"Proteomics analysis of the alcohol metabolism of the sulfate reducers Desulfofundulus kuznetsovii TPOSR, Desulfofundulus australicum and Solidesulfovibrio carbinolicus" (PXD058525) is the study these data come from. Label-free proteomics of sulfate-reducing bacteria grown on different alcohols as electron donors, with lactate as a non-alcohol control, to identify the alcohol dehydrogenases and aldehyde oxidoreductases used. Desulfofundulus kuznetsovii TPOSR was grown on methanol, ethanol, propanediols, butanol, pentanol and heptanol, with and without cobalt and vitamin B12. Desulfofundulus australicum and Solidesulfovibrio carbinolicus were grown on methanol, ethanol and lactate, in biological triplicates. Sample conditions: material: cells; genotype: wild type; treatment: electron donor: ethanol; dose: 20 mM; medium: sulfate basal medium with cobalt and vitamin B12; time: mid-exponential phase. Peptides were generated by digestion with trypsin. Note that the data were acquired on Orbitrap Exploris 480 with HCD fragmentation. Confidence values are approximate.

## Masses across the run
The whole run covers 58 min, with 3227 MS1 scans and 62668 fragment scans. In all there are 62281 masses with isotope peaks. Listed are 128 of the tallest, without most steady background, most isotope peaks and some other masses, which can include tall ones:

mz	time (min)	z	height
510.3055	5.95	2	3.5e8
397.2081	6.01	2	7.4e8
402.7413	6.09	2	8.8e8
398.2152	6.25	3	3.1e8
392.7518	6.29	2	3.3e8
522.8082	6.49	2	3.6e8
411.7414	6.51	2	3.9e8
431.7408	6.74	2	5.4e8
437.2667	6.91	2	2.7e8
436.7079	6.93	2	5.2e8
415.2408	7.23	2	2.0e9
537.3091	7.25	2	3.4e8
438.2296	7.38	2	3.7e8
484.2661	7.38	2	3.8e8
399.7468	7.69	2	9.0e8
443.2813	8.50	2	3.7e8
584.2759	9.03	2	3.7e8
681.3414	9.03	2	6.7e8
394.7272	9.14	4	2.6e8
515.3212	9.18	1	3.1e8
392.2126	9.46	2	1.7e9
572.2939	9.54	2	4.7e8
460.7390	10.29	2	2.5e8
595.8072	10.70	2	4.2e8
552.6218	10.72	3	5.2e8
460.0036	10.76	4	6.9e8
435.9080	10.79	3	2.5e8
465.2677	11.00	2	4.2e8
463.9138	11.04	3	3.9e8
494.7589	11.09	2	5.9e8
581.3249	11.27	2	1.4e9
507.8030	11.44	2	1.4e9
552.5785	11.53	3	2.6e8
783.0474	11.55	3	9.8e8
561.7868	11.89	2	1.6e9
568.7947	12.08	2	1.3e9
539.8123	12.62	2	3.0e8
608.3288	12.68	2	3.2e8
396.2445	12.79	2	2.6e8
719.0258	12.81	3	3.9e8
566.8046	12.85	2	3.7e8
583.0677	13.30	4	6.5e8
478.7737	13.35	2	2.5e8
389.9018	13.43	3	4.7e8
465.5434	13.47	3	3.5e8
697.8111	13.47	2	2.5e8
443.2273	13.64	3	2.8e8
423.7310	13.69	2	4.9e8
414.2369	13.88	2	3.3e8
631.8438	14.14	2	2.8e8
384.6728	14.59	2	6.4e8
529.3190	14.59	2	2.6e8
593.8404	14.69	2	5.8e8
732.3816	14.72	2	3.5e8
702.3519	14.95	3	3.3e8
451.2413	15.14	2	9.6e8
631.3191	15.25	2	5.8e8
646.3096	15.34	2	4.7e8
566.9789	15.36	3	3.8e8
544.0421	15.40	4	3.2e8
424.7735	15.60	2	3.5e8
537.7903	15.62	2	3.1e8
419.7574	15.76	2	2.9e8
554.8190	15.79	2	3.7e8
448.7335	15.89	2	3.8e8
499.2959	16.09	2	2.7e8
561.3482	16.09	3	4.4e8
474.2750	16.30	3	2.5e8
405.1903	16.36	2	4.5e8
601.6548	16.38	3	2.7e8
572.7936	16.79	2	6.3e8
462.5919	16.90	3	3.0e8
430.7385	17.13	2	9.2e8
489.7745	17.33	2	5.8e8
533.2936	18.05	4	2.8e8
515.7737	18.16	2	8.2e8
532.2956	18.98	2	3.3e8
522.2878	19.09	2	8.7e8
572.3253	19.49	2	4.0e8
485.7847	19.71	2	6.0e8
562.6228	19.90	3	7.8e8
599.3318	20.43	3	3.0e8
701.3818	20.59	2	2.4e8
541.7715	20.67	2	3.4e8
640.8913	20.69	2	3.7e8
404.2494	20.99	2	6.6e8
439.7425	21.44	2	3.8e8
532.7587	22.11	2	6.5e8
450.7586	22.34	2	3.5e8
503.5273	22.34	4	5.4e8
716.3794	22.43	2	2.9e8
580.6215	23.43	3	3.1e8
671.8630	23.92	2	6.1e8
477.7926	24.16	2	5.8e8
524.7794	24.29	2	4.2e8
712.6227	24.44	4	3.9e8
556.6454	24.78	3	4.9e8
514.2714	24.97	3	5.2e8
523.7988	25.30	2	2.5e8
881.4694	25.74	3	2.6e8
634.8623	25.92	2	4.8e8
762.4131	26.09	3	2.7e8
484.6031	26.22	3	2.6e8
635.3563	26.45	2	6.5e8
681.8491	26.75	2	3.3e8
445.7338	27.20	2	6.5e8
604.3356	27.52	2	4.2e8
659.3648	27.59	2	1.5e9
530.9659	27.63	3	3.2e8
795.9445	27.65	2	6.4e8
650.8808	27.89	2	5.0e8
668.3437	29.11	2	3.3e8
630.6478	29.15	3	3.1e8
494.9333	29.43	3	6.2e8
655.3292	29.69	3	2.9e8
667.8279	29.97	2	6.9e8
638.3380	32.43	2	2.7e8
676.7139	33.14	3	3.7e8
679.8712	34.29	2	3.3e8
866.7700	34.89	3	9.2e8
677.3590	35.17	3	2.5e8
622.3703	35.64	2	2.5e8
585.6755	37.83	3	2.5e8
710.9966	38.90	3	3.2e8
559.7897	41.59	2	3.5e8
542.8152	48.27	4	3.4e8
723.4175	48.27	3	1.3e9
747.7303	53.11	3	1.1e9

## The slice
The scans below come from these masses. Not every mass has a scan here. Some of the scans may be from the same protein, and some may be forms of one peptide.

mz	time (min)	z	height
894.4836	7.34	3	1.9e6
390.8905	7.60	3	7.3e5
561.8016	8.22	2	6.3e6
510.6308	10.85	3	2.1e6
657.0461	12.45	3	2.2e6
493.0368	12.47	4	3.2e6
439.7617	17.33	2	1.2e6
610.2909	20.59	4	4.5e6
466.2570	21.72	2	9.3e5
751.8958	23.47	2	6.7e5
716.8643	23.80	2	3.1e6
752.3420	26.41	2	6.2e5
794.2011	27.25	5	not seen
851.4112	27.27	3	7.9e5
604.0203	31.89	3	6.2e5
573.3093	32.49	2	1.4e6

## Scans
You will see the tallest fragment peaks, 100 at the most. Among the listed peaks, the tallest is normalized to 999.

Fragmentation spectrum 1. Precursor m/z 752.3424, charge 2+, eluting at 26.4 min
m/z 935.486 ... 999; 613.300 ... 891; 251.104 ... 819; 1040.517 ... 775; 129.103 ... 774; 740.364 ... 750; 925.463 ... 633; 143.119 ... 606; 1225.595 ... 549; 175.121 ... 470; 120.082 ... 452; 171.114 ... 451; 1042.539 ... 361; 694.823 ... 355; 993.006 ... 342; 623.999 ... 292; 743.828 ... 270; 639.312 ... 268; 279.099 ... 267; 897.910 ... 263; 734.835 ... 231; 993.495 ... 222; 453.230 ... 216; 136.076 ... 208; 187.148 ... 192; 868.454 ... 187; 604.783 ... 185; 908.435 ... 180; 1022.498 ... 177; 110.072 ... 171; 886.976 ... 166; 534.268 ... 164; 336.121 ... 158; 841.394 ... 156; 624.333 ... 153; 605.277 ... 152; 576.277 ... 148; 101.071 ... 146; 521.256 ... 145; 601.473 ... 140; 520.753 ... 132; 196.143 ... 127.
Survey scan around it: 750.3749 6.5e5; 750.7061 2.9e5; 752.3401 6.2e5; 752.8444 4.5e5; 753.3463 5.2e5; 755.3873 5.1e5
Top hit: DYGQDGKTWMFR (prob. 99%)
Protein: Tyr recombinase domain-containing protein (C3Y92_05915, A0A4V0YQM3, Solidesulfovibrio carbinolicus)
Matched peaks:
  101.071 Imm-Q
  120.082 Imm-F
  136.076 Imm-Y
  175.121 y1
  251.104 a2
  279.099 b2
  336.121 b3
  453.230 y3
  520.753 y8++
  521.256 y8++ iso1
  576.277 y9-NH3++
  604.783 y10-NH3++
  613.300 y10++
  639.312 y4
  694.823 y11++
  740.364 y5
  743.828 prec-NH3++
  868.454 y6
  908.435 y7-NH3
  925.463 y7
  1022.498 y8-H2O
  1040.517 y8
  1225.595 y10

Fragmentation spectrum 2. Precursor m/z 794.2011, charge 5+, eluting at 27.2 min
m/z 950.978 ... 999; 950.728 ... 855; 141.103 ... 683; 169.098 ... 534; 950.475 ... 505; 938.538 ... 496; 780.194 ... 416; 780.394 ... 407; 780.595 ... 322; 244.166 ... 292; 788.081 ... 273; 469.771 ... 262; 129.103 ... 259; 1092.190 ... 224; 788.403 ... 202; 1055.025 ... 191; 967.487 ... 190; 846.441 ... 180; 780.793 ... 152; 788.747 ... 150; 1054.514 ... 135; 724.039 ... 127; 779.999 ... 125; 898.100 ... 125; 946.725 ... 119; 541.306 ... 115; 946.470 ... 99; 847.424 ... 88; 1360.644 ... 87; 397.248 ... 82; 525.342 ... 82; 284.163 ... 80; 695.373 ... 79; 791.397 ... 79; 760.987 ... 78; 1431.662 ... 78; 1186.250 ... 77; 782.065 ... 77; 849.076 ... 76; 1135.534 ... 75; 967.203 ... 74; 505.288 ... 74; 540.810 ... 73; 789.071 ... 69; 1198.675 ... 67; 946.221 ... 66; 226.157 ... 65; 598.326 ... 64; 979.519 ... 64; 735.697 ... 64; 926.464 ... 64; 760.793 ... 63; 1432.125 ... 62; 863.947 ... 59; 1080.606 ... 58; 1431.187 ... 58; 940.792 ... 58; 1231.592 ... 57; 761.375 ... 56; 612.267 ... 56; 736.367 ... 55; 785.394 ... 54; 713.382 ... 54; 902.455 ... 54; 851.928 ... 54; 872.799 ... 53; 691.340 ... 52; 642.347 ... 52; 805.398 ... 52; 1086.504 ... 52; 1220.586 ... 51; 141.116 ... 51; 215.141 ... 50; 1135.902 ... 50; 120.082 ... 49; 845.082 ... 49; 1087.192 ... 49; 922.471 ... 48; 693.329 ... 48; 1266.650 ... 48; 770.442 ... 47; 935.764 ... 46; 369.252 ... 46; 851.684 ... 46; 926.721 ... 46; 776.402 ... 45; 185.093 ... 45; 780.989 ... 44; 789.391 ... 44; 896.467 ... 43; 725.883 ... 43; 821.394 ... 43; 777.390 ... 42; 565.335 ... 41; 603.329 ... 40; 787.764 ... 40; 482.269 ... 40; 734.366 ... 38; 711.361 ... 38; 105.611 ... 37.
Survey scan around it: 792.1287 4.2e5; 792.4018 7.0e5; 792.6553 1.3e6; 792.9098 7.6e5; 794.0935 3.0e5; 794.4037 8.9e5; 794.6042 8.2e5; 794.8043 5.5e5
Top hit: APPSVLKPEDLQFMEDVHNQPGAEAADAAPAKTPAEPK (prob. 99%)
Protein: SPOR domain-containing protein (C3Y92_11235, A0A4P6HKV6, Solidesulfovibrio carbinolicus)
Matched peaks:
  120.082 Imm-F
  129.103 y1-H2O
  141.103 a2
  169.098 b2
  226.157 y2-H2O
  244.166 y2
  284.163 internal PSV
  397.248 internal PSVL
  469.771 y9++
  505.288 y10++
  525.342 internal PSVLK
  540.810 y11++
  541.306 y5
  565.335 b6
  598.326 y12++
  642.347 y6
  724.039 y22+++
  770.442 y7
  789.391 y17-NH3++
  805.398 y24+++
  846.441 y18++
  849.076 y25+++
  898.100 y26+++
  938.538 y9
  940.792 y27+++
  967.487 y20++
  1080.606 y11
  1092.190 y31+++

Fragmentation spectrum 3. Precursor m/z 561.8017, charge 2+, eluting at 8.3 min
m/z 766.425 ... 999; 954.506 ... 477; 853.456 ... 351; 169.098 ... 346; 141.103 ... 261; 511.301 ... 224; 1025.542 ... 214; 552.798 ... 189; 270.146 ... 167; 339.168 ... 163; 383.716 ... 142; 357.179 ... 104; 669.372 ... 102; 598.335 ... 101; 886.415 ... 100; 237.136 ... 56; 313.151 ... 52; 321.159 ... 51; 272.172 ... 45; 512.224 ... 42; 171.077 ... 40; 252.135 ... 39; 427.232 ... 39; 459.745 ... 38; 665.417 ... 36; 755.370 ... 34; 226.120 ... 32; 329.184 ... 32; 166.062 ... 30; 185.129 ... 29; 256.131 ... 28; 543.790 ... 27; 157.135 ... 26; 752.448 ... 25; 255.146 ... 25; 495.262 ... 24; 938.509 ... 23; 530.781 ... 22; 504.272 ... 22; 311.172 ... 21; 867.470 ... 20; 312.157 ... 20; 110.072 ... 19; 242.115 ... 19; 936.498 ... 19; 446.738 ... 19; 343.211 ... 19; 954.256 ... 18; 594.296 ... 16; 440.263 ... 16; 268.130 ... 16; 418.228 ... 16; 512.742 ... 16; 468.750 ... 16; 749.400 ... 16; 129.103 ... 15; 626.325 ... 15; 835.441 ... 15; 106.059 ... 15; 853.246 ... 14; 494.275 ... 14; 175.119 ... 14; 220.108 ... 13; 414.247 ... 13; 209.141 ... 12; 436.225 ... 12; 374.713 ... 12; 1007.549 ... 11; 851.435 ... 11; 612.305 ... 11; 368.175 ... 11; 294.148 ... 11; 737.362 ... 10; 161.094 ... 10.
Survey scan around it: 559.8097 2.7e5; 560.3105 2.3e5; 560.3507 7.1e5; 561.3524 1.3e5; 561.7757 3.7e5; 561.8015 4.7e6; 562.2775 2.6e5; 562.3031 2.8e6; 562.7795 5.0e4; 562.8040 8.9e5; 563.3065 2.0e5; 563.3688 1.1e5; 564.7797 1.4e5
Top hit: PATSPASPAAPR (prob. 99%)
Protein: SPOR domain-containing protein (C3Y92_11235, A0A4P6HKV6, Solidesulfovibrio carbinolicus)
Matched peaks:
  141.103 a2
  169.098 b2
  175.119 y1
  252.135 b3-H2O
  255.146 y2-NH3
  256.131 internal SPA
  270.146 b3
  272.172 y2
  329.184 a4
  339.168 b4-H2O
  343.211 y3
  357.179 b4
  374.713 y8-H2O++
  383.716 y8++
  414.247 y4
  418.228 y9-H2O++
  427.232 y9++
  436.225 b5-H2O
  468.750 y10-H2O++
  494.275 y5-NH3
  495.262 internal PASPAA
  504.272 y11-H2O++
  511.301 y5
  552.798 prec-H2O++
  594.296 b7-H2O
  598.335 y6
  612.305 b7
  669.372 y7
  749.400 y8-NH3
  766.425 y8
  835.441 y9-H2O
  851.435 b10
  853.456 y9
  936.498 y10-H2O
  954.506 y10
  1025.542 y11

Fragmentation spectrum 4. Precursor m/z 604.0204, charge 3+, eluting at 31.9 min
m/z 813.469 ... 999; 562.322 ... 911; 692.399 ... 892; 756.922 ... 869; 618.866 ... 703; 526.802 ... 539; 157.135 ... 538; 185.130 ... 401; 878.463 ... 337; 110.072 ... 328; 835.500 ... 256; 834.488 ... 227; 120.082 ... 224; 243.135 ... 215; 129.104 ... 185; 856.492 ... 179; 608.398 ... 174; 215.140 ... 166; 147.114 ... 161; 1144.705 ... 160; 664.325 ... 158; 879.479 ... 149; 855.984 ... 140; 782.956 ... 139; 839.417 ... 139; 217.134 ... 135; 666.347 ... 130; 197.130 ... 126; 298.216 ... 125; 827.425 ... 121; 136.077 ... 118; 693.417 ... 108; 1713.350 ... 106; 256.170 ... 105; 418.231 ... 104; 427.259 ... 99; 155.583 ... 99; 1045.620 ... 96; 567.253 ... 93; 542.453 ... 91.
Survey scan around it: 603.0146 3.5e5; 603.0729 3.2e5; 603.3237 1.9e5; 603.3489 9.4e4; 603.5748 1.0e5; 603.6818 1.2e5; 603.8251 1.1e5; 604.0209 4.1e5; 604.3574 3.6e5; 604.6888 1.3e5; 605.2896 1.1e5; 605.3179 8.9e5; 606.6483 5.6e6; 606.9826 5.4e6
Top hit: AILEFLAGSQAPAIRPR (prob. 90%)
Protein: rRNA adenine dimethylase (C3Y92_15380, A0A4P6HP59, Solidesulfovibrio carbinolicus)
Matched peaks:
  120.082 Imm-F
  157.135 a2
  185.130 b2
  215.140 internal LE-CO
  243.135 internal LE
  298.216 b3
  427.259 b4
  526.802 y10++
  562.322 y11++
  618.866 y12++
  692.399 y13++
  756.922 y14++
  813.469 y15++

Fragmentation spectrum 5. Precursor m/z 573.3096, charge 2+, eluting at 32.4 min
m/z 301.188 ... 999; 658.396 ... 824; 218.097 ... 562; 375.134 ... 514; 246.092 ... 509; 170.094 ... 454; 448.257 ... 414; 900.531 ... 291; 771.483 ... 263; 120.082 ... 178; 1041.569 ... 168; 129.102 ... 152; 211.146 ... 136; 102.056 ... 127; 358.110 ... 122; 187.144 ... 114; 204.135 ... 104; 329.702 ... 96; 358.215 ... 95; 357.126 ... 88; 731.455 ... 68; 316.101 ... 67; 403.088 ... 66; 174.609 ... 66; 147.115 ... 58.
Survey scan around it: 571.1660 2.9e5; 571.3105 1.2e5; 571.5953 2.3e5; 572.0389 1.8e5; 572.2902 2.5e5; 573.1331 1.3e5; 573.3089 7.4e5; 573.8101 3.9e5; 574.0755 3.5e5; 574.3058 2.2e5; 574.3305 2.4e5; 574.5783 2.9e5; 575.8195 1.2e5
Top hit: NMELPIFPGK (prob. 99%)
Protein: Tyr recombinase domain-containing protein (C3Y92_05915, A0A4V0YQM3, Solidesulfovibrio carbinolicus)
Matched peaks:
  102.056 Imm-E
  120.082 Imm-F
  129.102 y1-H2O
  147.115 y1
  204.135 y2
  211.146 internal LP
  218.097 a2
  246.092 b2
  301.188 y3
  329.702 y6++
  357.126 b3-H2O
  358.110 b3-NH3
  358.215 internal PIF
  375.134 b3
  448.257 y4
  658.396 y6
  771.483 y7
  900.531 y8

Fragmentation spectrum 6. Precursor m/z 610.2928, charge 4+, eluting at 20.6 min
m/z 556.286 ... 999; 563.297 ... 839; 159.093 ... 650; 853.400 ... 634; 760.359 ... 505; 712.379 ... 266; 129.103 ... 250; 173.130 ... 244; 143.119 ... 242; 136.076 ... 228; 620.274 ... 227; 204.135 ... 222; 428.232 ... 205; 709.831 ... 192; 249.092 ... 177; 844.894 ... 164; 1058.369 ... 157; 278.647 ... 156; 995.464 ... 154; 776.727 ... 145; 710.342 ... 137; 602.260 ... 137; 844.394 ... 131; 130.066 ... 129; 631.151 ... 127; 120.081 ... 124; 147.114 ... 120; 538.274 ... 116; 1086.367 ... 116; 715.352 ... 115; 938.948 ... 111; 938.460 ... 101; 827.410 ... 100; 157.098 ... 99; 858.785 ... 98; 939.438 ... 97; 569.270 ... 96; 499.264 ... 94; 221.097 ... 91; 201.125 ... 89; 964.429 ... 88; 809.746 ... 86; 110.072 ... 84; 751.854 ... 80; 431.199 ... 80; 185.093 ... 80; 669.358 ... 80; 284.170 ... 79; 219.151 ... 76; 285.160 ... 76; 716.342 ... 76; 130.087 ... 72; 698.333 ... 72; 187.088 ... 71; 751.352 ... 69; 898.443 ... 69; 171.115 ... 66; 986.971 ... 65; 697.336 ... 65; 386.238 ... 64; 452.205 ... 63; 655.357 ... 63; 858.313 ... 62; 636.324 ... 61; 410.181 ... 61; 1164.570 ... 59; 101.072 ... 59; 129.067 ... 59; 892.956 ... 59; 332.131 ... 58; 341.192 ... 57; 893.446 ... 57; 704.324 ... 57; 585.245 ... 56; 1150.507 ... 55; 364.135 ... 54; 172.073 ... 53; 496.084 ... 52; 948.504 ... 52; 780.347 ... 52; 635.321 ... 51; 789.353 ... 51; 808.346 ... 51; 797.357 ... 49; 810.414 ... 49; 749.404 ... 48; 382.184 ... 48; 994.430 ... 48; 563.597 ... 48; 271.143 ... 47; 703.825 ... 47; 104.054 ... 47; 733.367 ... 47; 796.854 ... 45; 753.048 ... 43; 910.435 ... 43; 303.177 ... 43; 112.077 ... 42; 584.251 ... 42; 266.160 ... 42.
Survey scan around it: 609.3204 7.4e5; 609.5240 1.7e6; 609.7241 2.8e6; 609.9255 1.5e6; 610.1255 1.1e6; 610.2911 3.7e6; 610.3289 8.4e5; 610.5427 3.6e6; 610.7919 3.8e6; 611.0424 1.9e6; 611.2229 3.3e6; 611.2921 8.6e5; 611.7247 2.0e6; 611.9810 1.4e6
Top hit: unidentified

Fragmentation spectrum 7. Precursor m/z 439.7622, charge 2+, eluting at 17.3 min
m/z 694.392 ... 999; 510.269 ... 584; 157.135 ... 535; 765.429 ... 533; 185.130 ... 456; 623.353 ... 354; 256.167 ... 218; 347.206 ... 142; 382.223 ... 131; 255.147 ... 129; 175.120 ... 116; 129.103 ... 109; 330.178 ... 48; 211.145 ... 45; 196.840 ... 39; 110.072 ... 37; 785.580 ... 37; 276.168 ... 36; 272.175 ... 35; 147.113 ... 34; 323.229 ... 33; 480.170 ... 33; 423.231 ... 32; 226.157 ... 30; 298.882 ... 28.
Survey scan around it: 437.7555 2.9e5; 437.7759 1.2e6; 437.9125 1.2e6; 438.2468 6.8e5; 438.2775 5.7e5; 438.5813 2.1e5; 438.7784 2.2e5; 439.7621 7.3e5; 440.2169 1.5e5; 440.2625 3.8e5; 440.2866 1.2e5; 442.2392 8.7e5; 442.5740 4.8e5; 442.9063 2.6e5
Top hit: LAALYATR (prob. 99%)
Protein: Methyltransferase type 11 (C3Y92_03095, A0A4P6HGL2, Solidesulfovibrio carbinolicus)
Matched peaks:
  157.135 a2
  175.120 y1
  185.130 b2
  256.167 b3
  276.168 y2
  330.178 y3-NH3
  347.206 y3
  510.269 y4
  623.353 y5
  694.392 y6
  765.429 y7

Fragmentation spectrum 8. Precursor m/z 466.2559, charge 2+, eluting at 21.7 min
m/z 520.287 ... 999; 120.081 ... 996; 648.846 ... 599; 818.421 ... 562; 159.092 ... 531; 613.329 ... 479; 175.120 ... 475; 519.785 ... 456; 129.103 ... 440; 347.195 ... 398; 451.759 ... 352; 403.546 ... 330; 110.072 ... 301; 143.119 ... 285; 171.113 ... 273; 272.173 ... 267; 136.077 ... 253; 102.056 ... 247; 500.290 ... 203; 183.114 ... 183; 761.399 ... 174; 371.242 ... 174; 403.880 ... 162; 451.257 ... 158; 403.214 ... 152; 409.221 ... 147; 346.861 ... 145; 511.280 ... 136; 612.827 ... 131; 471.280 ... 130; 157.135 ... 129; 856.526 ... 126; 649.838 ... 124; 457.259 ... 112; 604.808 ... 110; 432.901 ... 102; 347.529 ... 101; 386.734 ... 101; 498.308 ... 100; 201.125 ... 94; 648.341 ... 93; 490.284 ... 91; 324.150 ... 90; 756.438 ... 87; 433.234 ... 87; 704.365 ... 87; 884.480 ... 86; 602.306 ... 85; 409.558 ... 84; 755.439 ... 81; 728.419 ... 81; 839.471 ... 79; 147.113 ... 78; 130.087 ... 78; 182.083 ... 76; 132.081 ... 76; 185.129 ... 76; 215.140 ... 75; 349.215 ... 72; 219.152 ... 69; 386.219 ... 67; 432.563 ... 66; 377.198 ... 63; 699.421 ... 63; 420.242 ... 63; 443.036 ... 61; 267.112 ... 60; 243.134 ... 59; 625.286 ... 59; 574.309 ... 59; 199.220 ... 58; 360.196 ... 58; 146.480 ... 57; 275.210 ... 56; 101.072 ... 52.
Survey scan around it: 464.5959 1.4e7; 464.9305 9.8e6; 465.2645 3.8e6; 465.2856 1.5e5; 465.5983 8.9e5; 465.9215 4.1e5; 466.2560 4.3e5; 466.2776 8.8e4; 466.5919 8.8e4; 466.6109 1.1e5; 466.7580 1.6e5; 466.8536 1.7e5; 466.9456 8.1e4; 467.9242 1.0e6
Top hit: LGFNEVPR (prob. 90%)
Protein: Tyr recombinase domain-containing protein (C3Y92_05915, A0A4V0YQM3, Solidesulfovibrio carbinolicus)
Matched peaks:
  102.056 Imm-E
  120.081 Imm-F
  143.119 a2
  171.113 b2
  175.120 y1
  272.173 y2
  371.242 y3
  500.290 y4
  761.399 y6
  818.421 y7

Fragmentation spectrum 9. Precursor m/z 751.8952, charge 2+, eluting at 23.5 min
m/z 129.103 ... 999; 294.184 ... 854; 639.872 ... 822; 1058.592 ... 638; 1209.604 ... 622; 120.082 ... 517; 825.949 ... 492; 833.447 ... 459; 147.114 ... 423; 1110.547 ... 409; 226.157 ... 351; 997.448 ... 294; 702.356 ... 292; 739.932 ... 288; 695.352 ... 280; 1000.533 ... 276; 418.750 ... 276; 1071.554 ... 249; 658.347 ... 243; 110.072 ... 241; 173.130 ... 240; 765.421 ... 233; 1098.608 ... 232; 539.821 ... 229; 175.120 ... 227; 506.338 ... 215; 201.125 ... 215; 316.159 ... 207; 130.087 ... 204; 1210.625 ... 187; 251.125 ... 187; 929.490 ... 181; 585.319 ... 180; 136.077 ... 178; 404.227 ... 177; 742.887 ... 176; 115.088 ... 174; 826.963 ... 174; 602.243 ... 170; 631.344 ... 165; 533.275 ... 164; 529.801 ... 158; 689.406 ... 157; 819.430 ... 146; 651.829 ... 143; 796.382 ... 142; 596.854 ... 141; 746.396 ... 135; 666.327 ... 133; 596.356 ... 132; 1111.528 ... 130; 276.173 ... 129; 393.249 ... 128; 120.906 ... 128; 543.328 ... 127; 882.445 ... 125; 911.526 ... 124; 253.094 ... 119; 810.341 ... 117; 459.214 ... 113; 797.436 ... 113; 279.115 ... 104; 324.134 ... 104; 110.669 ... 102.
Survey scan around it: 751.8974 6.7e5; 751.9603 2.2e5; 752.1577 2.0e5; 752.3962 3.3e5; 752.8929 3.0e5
Top hit: LSDEPKPDDLVFK (prob. 99%)
Protein: Tyr recombinase domain-containing protein (C3Y92_05915, A0A4V0YQM3, Solidesulfovibrio carbinolicus)
Matched peaks:
  120.082 Imm-F
  129.103 y1-H2O
  130.087 y1-NH3
  147.114 y1
  173.130 a2
  201.125 b2
  276.173 y2-H2O
  294.184 y2
  393.249 y3
  506.338 y4
  529.801 y9++
  585.319 y10-H2O++
  651.829 y11++
  695.352 y12++
  742.887 prec-H2O++
  833.447 y7
  997.448 b9
  1058.592 y9
  1110.547 b10
  1209.604 b11

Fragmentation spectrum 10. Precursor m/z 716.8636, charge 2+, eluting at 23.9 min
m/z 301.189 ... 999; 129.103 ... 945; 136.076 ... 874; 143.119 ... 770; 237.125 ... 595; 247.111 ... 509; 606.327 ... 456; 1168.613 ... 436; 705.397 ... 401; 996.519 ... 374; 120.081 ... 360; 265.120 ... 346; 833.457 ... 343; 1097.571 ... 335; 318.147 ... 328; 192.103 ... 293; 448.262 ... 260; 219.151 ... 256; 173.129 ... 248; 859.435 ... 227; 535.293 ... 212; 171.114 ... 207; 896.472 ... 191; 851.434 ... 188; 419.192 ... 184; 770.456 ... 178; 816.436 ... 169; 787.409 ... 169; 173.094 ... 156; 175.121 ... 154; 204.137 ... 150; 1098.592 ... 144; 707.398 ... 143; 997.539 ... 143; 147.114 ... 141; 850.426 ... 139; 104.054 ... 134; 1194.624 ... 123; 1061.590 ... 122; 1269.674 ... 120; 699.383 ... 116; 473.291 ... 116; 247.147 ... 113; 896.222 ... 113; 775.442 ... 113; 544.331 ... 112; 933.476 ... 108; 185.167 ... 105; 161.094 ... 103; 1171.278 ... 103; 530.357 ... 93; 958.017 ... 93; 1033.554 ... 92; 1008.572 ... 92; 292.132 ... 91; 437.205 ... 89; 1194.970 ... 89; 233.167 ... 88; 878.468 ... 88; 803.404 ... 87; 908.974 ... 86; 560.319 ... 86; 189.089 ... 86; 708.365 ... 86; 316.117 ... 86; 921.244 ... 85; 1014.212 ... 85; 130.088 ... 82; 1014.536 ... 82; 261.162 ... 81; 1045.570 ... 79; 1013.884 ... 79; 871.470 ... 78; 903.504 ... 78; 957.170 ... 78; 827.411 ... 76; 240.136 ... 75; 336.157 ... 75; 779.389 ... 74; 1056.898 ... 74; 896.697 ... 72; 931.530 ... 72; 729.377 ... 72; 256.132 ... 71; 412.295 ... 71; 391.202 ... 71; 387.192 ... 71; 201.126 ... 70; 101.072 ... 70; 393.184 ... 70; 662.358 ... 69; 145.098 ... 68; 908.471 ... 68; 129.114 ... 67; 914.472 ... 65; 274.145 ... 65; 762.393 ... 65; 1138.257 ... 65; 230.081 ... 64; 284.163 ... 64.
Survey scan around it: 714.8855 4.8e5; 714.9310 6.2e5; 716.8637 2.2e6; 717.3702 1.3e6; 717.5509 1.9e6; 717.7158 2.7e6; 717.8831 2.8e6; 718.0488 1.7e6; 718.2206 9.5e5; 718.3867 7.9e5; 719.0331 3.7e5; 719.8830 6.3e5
Top hit: YTATYQVASFPGK (prob. 99%)
Protein: SPOR domain-containing protein (C3Y92_11235, A0A4P6HKV6, Solidesulfovibrio carbinolicus)
Matched peaks:
  101.072 Imm-Q
  120.081 Imm-F
  129.103 y1-H2O
  130.088 y1-NH3
  136.076 Imm-Y
  143.119 internal VA-CO
  145.098 internal TA-CO
  147.114 y1
  171.114 internal VA
  173.094 internal TA
  204.137 y2
  237.125 a2
  247.111 b2-H2O
  265.120 b2
  284.163 y3-NH3
  292.132 internal YQ
  301.189 y3
  318.147 b3-H2O
  336.157 b3
  391.202 internal YQV
  419.192 b4-H2O
  437.205 b4
  448.262 y4
  535.293 y5
  606.327 y6
  705.397 y7
  816.436 y8-NH3
  827.411 b7
  833.457 y8
  996.519 y9
  1097.571 y10
  1168.613 y11
  1269.674 y12

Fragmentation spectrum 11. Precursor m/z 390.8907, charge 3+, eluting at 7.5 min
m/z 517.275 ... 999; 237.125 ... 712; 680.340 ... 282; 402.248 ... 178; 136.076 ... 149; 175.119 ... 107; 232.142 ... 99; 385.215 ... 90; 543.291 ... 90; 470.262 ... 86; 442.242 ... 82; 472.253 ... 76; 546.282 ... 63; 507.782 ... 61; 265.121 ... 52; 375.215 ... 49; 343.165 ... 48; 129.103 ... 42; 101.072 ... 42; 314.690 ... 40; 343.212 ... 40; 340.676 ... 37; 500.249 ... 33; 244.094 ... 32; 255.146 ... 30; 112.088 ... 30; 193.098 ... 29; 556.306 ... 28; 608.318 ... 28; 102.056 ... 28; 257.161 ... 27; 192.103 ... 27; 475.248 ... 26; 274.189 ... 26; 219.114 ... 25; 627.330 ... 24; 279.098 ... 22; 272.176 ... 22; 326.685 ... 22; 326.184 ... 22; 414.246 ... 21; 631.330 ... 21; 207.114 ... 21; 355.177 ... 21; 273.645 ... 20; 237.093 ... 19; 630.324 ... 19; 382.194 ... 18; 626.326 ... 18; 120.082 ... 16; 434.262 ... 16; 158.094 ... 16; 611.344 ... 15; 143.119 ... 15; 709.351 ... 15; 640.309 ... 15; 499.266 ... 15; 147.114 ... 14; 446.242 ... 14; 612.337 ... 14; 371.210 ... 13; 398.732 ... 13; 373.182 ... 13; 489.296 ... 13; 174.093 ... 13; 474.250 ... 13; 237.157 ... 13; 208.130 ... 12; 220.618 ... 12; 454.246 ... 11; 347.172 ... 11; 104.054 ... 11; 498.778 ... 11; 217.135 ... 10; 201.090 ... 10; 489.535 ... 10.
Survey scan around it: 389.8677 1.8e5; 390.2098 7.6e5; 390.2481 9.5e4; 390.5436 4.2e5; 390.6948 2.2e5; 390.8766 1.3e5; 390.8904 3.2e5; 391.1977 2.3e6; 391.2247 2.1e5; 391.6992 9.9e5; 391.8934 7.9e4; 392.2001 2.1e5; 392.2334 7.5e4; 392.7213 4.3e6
Top hit: RFAPRPVDGR (prob. 99%)
Protein: Methyltransferase type 11 (C3Y92_03095, A0A4P6HGL2, Solidesulfovibrio carbinolicus)
Matched peaks:
  112.088 Imm-R-NH3
  120.082 Imm-F
  158.094 y1-NH3
  175.119 y1
  232.142 y2
  314.690 b5++
  347.172 y3
  375.215 b3
  385.215 prec-NH3+++
  398.732 y7++
  446.242 y4
  470.262 b8++
  498.778 b9++
  499.266 y9-NH3++
  507.782 y9++
  543.291 y5
  611.344 b5-NH3
Further peaks fit a co-eluting peptide: ARDVPSAEAPR, 3+, precursor 390.21. Ions: y3 343.212, b4 442.242, y4 472.253, b6 626.326, y6 630.324

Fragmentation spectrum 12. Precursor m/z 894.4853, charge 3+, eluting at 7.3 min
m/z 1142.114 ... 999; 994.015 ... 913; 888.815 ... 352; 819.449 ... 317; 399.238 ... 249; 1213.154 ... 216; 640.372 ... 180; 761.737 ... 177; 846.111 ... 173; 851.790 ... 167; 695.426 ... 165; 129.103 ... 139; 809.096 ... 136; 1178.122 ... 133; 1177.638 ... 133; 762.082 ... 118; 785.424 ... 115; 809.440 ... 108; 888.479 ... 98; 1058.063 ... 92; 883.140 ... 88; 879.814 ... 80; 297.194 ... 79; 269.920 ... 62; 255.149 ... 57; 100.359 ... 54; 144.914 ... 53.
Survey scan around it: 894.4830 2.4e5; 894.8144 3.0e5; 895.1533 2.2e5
Top hit: KQAAPAKPHDQTEVRPVGGAAAGATPR (prob. 90%)
Protein: SPOR domain-containing protein (C3Y92_11235, A0A4P6HKV6, Solidesulfovibrio carbinolicus)
Matched peaks:
  255.149 y2-NH3
  297.194 internal PAK
  399.238 b4
  640.372 y14++
  695.426 b7
  785.424 y24+++
  819.449 y17++
  851.790 y26+++
  888.479 prec-H2O+++
  888.815 prec-NH3+++
  994.015 y20++
  1058.063 y21++
  1142.114 y23++
  1177.638 y24++
  1213.154 y25++

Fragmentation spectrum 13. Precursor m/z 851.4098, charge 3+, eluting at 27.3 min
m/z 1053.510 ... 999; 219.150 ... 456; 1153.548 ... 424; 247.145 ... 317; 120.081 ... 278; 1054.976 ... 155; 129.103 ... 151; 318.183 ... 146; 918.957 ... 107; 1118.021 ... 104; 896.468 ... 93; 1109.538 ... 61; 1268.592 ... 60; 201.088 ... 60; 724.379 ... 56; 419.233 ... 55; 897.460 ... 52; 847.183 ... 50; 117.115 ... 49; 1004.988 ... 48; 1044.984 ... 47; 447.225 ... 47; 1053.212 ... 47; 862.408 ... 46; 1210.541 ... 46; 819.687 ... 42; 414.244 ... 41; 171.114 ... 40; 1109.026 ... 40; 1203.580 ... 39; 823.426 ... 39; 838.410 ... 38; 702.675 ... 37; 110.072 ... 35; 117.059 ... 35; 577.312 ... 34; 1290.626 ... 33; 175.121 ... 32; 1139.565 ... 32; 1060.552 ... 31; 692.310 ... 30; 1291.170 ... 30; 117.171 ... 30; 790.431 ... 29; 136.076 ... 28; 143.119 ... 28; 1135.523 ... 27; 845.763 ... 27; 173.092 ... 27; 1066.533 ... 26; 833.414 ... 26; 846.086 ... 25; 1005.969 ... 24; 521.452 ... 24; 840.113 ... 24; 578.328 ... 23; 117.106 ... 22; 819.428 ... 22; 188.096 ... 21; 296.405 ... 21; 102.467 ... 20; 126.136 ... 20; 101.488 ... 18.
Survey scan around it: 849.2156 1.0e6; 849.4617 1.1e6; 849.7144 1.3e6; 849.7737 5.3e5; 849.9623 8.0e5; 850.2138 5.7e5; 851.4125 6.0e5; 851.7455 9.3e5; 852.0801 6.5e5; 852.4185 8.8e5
Top hit: FVAEPGDLSRPDEGADTAFYAAPR (prob. 99%)
Protein: Methyltransferase type 11 (C3Y92_03095, A0A4P6HGL2, Solidesulfovibrio carbinolicus)
Matched peaks:
  120.081 Imm-F
  136.076 Imm-Y
  143.119 internal VA-CO
  171.114 internal VA
  173.092 internal TA
  175.121 y1
  201.088 internal AE
  219.150 a2
  247.145 b2
  318.183 b3
  414.244 y4
  419.233 a4
  447.225 b4
  577.312 y5
  692.310 y13++
  724.379 y6
  862.408 y16++
  896.468 y8
  918.957 y17++
  1004.988 y19++
  1044.984 y20-NH3++
  1053.510 y20++
  1109.026 y21-H2O++
  1118.021 y21++
  1139.565 y11
  1153.548 y22++
  1268.592 y12

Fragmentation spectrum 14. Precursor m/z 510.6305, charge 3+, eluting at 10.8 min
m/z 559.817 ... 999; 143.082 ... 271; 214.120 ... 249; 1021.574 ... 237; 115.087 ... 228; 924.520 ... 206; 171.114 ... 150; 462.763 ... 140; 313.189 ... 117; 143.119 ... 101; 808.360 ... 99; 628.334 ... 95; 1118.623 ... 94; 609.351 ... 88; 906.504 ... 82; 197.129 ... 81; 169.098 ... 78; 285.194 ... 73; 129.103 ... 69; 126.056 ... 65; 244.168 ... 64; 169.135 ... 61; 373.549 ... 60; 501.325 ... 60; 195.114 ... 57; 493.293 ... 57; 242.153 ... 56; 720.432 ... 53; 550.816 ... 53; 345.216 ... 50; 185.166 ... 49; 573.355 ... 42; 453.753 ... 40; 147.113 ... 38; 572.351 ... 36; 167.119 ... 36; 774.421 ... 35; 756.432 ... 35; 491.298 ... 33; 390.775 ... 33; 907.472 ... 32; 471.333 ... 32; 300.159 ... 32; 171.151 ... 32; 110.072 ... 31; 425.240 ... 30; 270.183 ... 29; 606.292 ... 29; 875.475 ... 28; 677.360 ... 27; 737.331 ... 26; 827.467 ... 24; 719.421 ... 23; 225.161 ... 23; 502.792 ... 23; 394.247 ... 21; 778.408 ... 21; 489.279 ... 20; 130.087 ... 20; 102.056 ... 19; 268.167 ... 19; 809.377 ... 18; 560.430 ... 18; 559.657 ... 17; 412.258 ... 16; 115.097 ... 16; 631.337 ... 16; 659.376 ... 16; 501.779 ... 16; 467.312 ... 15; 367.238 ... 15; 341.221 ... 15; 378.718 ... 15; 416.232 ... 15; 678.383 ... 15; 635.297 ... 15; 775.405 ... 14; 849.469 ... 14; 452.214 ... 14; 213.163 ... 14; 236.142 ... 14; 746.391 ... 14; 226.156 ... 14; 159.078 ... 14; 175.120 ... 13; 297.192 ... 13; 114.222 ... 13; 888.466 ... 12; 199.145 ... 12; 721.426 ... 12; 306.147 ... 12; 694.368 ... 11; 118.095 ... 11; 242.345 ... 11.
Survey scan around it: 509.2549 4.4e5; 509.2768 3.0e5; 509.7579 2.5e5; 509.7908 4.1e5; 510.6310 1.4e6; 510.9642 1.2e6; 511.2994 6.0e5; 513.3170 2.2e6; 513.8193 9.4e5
Top hit: AAAVVPPPAKPADTPK (prob. 99%)
Protein: SPOR domain-containing protein (C3Y92_11235, A0A4P6HKV6, Solidesulfovibrio carbinolicus)
Matched peaks:
  115.087 a2
  129.103 y1-H2O
  130.087 y1-NH3
  143.082 b2
  143.119 internal AV-CO
  147.113 y1
  167.119 internal PP-CO
  169.098 internal PA
  169.135 internal VP-CO
  171.114 internal AV
  171.151 internal VV-CO
  195.114 internal PP
  197.129 internal VP
  199.145 internal VV
  214.120 b3
  226.156 y2-H2O
  242.153 internal AAV
  244.168 y2
  270.183 internal AVV
  285.194 a4
  297.192 internal PAK
  313.189 b4
  341.221 internal AAVV
  345.216 y3
  367.238 internal AVVP
  378.718 y7++
  394.247 b5-H2O
  412.258 b5
  462.763 y9++
  491.298 b6-H2O
  550.816 y11-H2O++
  559.817 y11++
  609.351 y12++
  628.334 y6
  756.432 y7
  827.467 y8
  906.504 y9-H2O
  924.520 y9
  1021.574 y10
  1118.623 y11

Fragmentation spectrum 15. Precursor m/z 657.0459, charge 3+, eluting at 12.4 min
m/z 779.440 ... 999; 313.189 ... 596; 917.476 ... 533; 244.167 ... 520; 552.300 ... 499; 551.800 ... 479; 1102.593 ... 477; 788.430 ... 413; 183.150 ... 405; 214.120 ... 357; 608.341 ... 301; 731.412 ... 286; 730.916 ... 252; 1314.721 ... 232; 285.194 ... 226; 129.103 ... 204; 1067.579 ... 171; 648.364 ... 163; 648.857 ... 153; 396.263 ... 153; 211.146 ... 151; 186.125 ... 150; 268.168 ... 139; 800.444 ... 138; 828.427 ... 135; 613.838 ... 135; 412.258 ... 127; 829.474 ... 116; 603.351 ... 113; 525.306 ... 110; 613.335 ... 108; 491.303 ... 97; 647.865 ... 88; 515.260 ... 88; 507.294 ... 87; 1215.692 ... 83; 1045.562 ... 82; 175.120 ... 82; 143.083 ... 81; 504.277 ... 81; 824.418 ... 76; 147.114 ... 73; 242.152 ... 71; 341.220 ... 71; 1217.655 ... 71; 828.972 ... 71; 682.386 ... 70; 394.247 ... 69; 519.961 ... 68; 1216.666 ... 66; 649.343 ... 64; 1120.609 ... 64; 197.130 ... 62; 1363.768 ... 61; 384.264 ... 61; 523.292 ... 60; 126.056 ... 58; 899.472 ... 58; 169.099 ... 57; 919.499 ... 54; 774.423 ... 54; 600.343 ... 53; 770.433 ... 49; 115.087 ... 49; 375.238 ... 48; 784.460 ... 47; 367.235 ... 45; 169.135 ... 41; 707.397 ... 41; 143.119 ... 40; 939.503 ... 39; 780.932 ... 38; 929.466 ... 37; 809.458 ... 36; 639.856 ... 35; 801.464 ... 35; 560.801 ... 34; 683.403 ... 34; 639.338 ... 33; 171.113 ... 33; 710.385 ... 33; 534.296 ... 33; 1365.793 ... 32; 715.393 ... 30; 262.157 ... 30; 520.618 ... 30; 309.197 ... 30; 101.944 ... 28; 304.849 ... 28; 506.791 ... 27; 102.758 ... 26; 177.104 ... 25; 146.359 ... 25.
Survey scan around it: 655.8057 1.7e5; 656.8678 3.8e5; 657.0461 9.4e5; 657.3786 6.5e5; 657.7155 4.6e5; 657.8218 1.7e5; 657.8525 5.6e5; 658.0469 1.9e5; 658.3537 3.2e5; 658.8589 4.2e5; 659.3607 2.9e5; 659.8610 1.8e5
Relative to scan 14, the neutral mass is about 439.25 Da heavier. The peaks in common include that scan's b2, b3, b4, b5, y1 and y2. Moved by the same mass, divided by the ion's charge: that scan's y3 to 784.460 (y7 here), y6 to 1067.579 (y10 here), y9 to 1363.768 (y13 here), y9++ to 682.386 (y13++ here), y11++ to 779.440 (y15++ here).
Top hit: AAAVVPPPAKPADTPKVDPK (prob. 99%)
Protein: SPOR domain-containing protein (C3Y92_11235, A0A4P6HKV6, Solidesulfovibrio carbinolicus)
Matched peaks:
  115.087 a2
  129.103 y1-H2O
  143.083 b2
  147.114 y1
  186.125 a3
  214.120 b3
  242.152 internal AAV
  244.167 y2
  285.194 a4
  313.189 b4
  341.220 internal AAVV
  367.235 internal AVVP
  384.264 a5
  394.247 b5-H2O
  412.258 b5
  491.303 b6-H2O
  534.296 y10++
  682.386 y13++
  730.916 y14++
  731.412 y14++ iso1
  770.433 y15-H2O++
  779.440 y15++
  784.460 y7
  828.972 y16++
  829.474 y16++ iso1
  1067.579 y10
  1363.768 y13

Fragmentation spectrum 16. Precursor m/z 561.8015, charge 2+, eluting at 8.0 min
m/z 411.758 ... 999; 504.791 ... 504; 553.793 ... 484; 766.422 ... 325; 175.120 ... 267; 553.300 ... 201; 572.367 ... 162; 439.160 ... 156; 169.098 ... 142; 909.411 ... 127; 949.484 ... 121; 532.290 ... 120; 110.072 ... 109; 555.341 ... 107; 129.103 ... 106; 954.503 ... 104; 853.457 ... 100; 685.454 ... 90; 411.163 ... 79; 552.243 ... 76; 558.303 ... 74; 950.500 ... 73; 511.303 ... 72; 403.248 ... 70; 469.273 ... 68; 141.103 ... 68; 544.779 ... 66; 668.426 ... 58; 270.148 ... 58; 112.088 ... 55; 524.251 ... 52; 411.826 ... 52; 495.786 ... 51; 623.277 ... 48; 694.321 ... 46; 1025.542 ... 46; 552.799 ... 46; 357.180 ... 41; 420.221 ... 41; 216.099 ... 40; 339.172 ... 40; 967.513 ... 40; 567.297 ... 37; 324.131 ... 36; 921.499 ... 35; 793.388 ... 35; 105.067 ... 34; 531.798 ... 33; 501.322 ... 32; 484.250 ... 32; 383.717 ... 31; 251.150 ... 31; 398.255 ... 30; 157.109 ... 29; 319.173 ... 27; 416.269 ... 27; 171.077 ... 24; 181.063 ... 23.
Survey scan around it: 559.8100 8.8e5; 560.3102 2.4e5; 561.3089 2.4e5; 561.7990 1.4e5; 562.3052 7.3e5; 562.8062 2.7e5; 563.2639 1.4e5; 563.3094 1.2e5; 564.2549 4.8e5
The same precursor as scan 3 and at about the same time. Shared peaks include scan 3's b4, y1, y5, y8, y8++, y9, y10 and y11.
Top hit: PATSPASPAAPR (prob. 99%)
Protein: SPOR domain-containing protein (C3Y92_11235, A0A4P6HKV6, Solidesulfovibrio carbinolicus)
Matched peaks:
  112.088 Imm-R-NH3
  141.103 a2
  157.109 y1-H2O
  169.098 b2
  175.120 y1
  270.148 b3
  339.172 b4-H2O
  357.180 b4
  383.717 y8++
  511.303 y5
  552.799 prec-H2O++
  766.422 y8
  853.457 y9
  954.503 y10
  1025.542 y11

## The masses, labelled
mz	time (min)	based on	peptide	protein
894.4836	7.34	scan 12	KQAAPAKPHDQTEVRPVGGAAAGATPR	SPOR domain-containing protein (A0A4P6HKV6)
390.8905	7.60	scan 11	RFAPRPVDGR	Methyltransferase type 11 (A0A4P6HGL2)
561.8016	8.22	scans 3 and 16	PATSPASPAAPR	SPOR domain-containing protein (A0A4P6HKV6)
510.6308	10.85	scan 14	AAAVVPPPAKPADTPK	SPOR domain-containing protein (A0A4P6HKV6)
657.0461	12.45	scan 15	AAAVVPPPAKPADTPKVDPK	SPOR domain-containing protein (A0A4P6HKV6)
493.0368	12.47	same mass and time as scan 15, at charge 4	AAAVVPPPAKPADTPKVDPK	SPOR domain-containing protein (A0A4P6HKV6)
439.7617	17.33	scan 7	LAALYATR	Methyltransferase type 11 (A0A4P6HGL2)
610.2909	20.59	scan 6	not assigned	-
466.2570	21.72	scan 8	LGFNEVPR	Tyr recombinase domain-containing protein (A0A4V0YQM3)
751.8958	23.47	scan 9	LSDEPKPDDLVFK	Tyr recombinase domain-containing protein (A0A4V0YQM3)
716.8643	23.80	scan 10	YTATYQVASFPGK	SPOR domain-containing protein (A0A4P6HKV6)
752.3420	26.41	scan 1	DYGQDGKTWMFR	Tyr recombinase domain-containing protein (A0A4V0YQM3)
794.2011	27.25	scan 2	APPSVLKPEDLQFMEDVHNQPGAEAADAAPAKTPAEPK	SPOR domain-containing protein (A0A4P6HKV6)
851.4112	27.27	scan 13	FVAEPGDLSRPDEGADTAFYAAPR	Methyltransferase type 11 (A0A4P6HGL2)
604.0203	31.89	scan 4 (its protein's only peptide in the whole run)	AILEFLAGSQAPAIRPR	rRNA adenine dimethylase (A0A4P6HP59) (rests on one peptide)
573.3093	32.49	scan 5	NMELPIFPGK	Tyr recombinase domain-containing protein (A0A4V0YQM3)

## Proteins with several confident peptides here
- Scans 1, 5, 8 and 9: 4 peptides of Tyr recombinase domain-containing protein (C3Y92_05915, A0A4V0YQM3, Solidesulfovibrio carbinolicus). These scans cover residues 18-29, 195-204, 317-329 and 350-357 of its 433 residues.
- Scans 2, 3, 10, 12, 14, 15 and 16: 6 peptides of SPOR domain-containing protein (C3Y92_11235, A0A4P6HKV6, Solidesulfovibrio carbinolicus). These scans cover residues 80-176 and 187-199 of its 262 residues.
- Scans 7, 11 and 13: 3 peptides of Methyltransferase type 11 (C3Y92_03095, A0A4P6HGL2, Solidesulfovibrio carbinolicus). These scans cover residues 82-91, 187-210 and 223-230 of its 406 residues.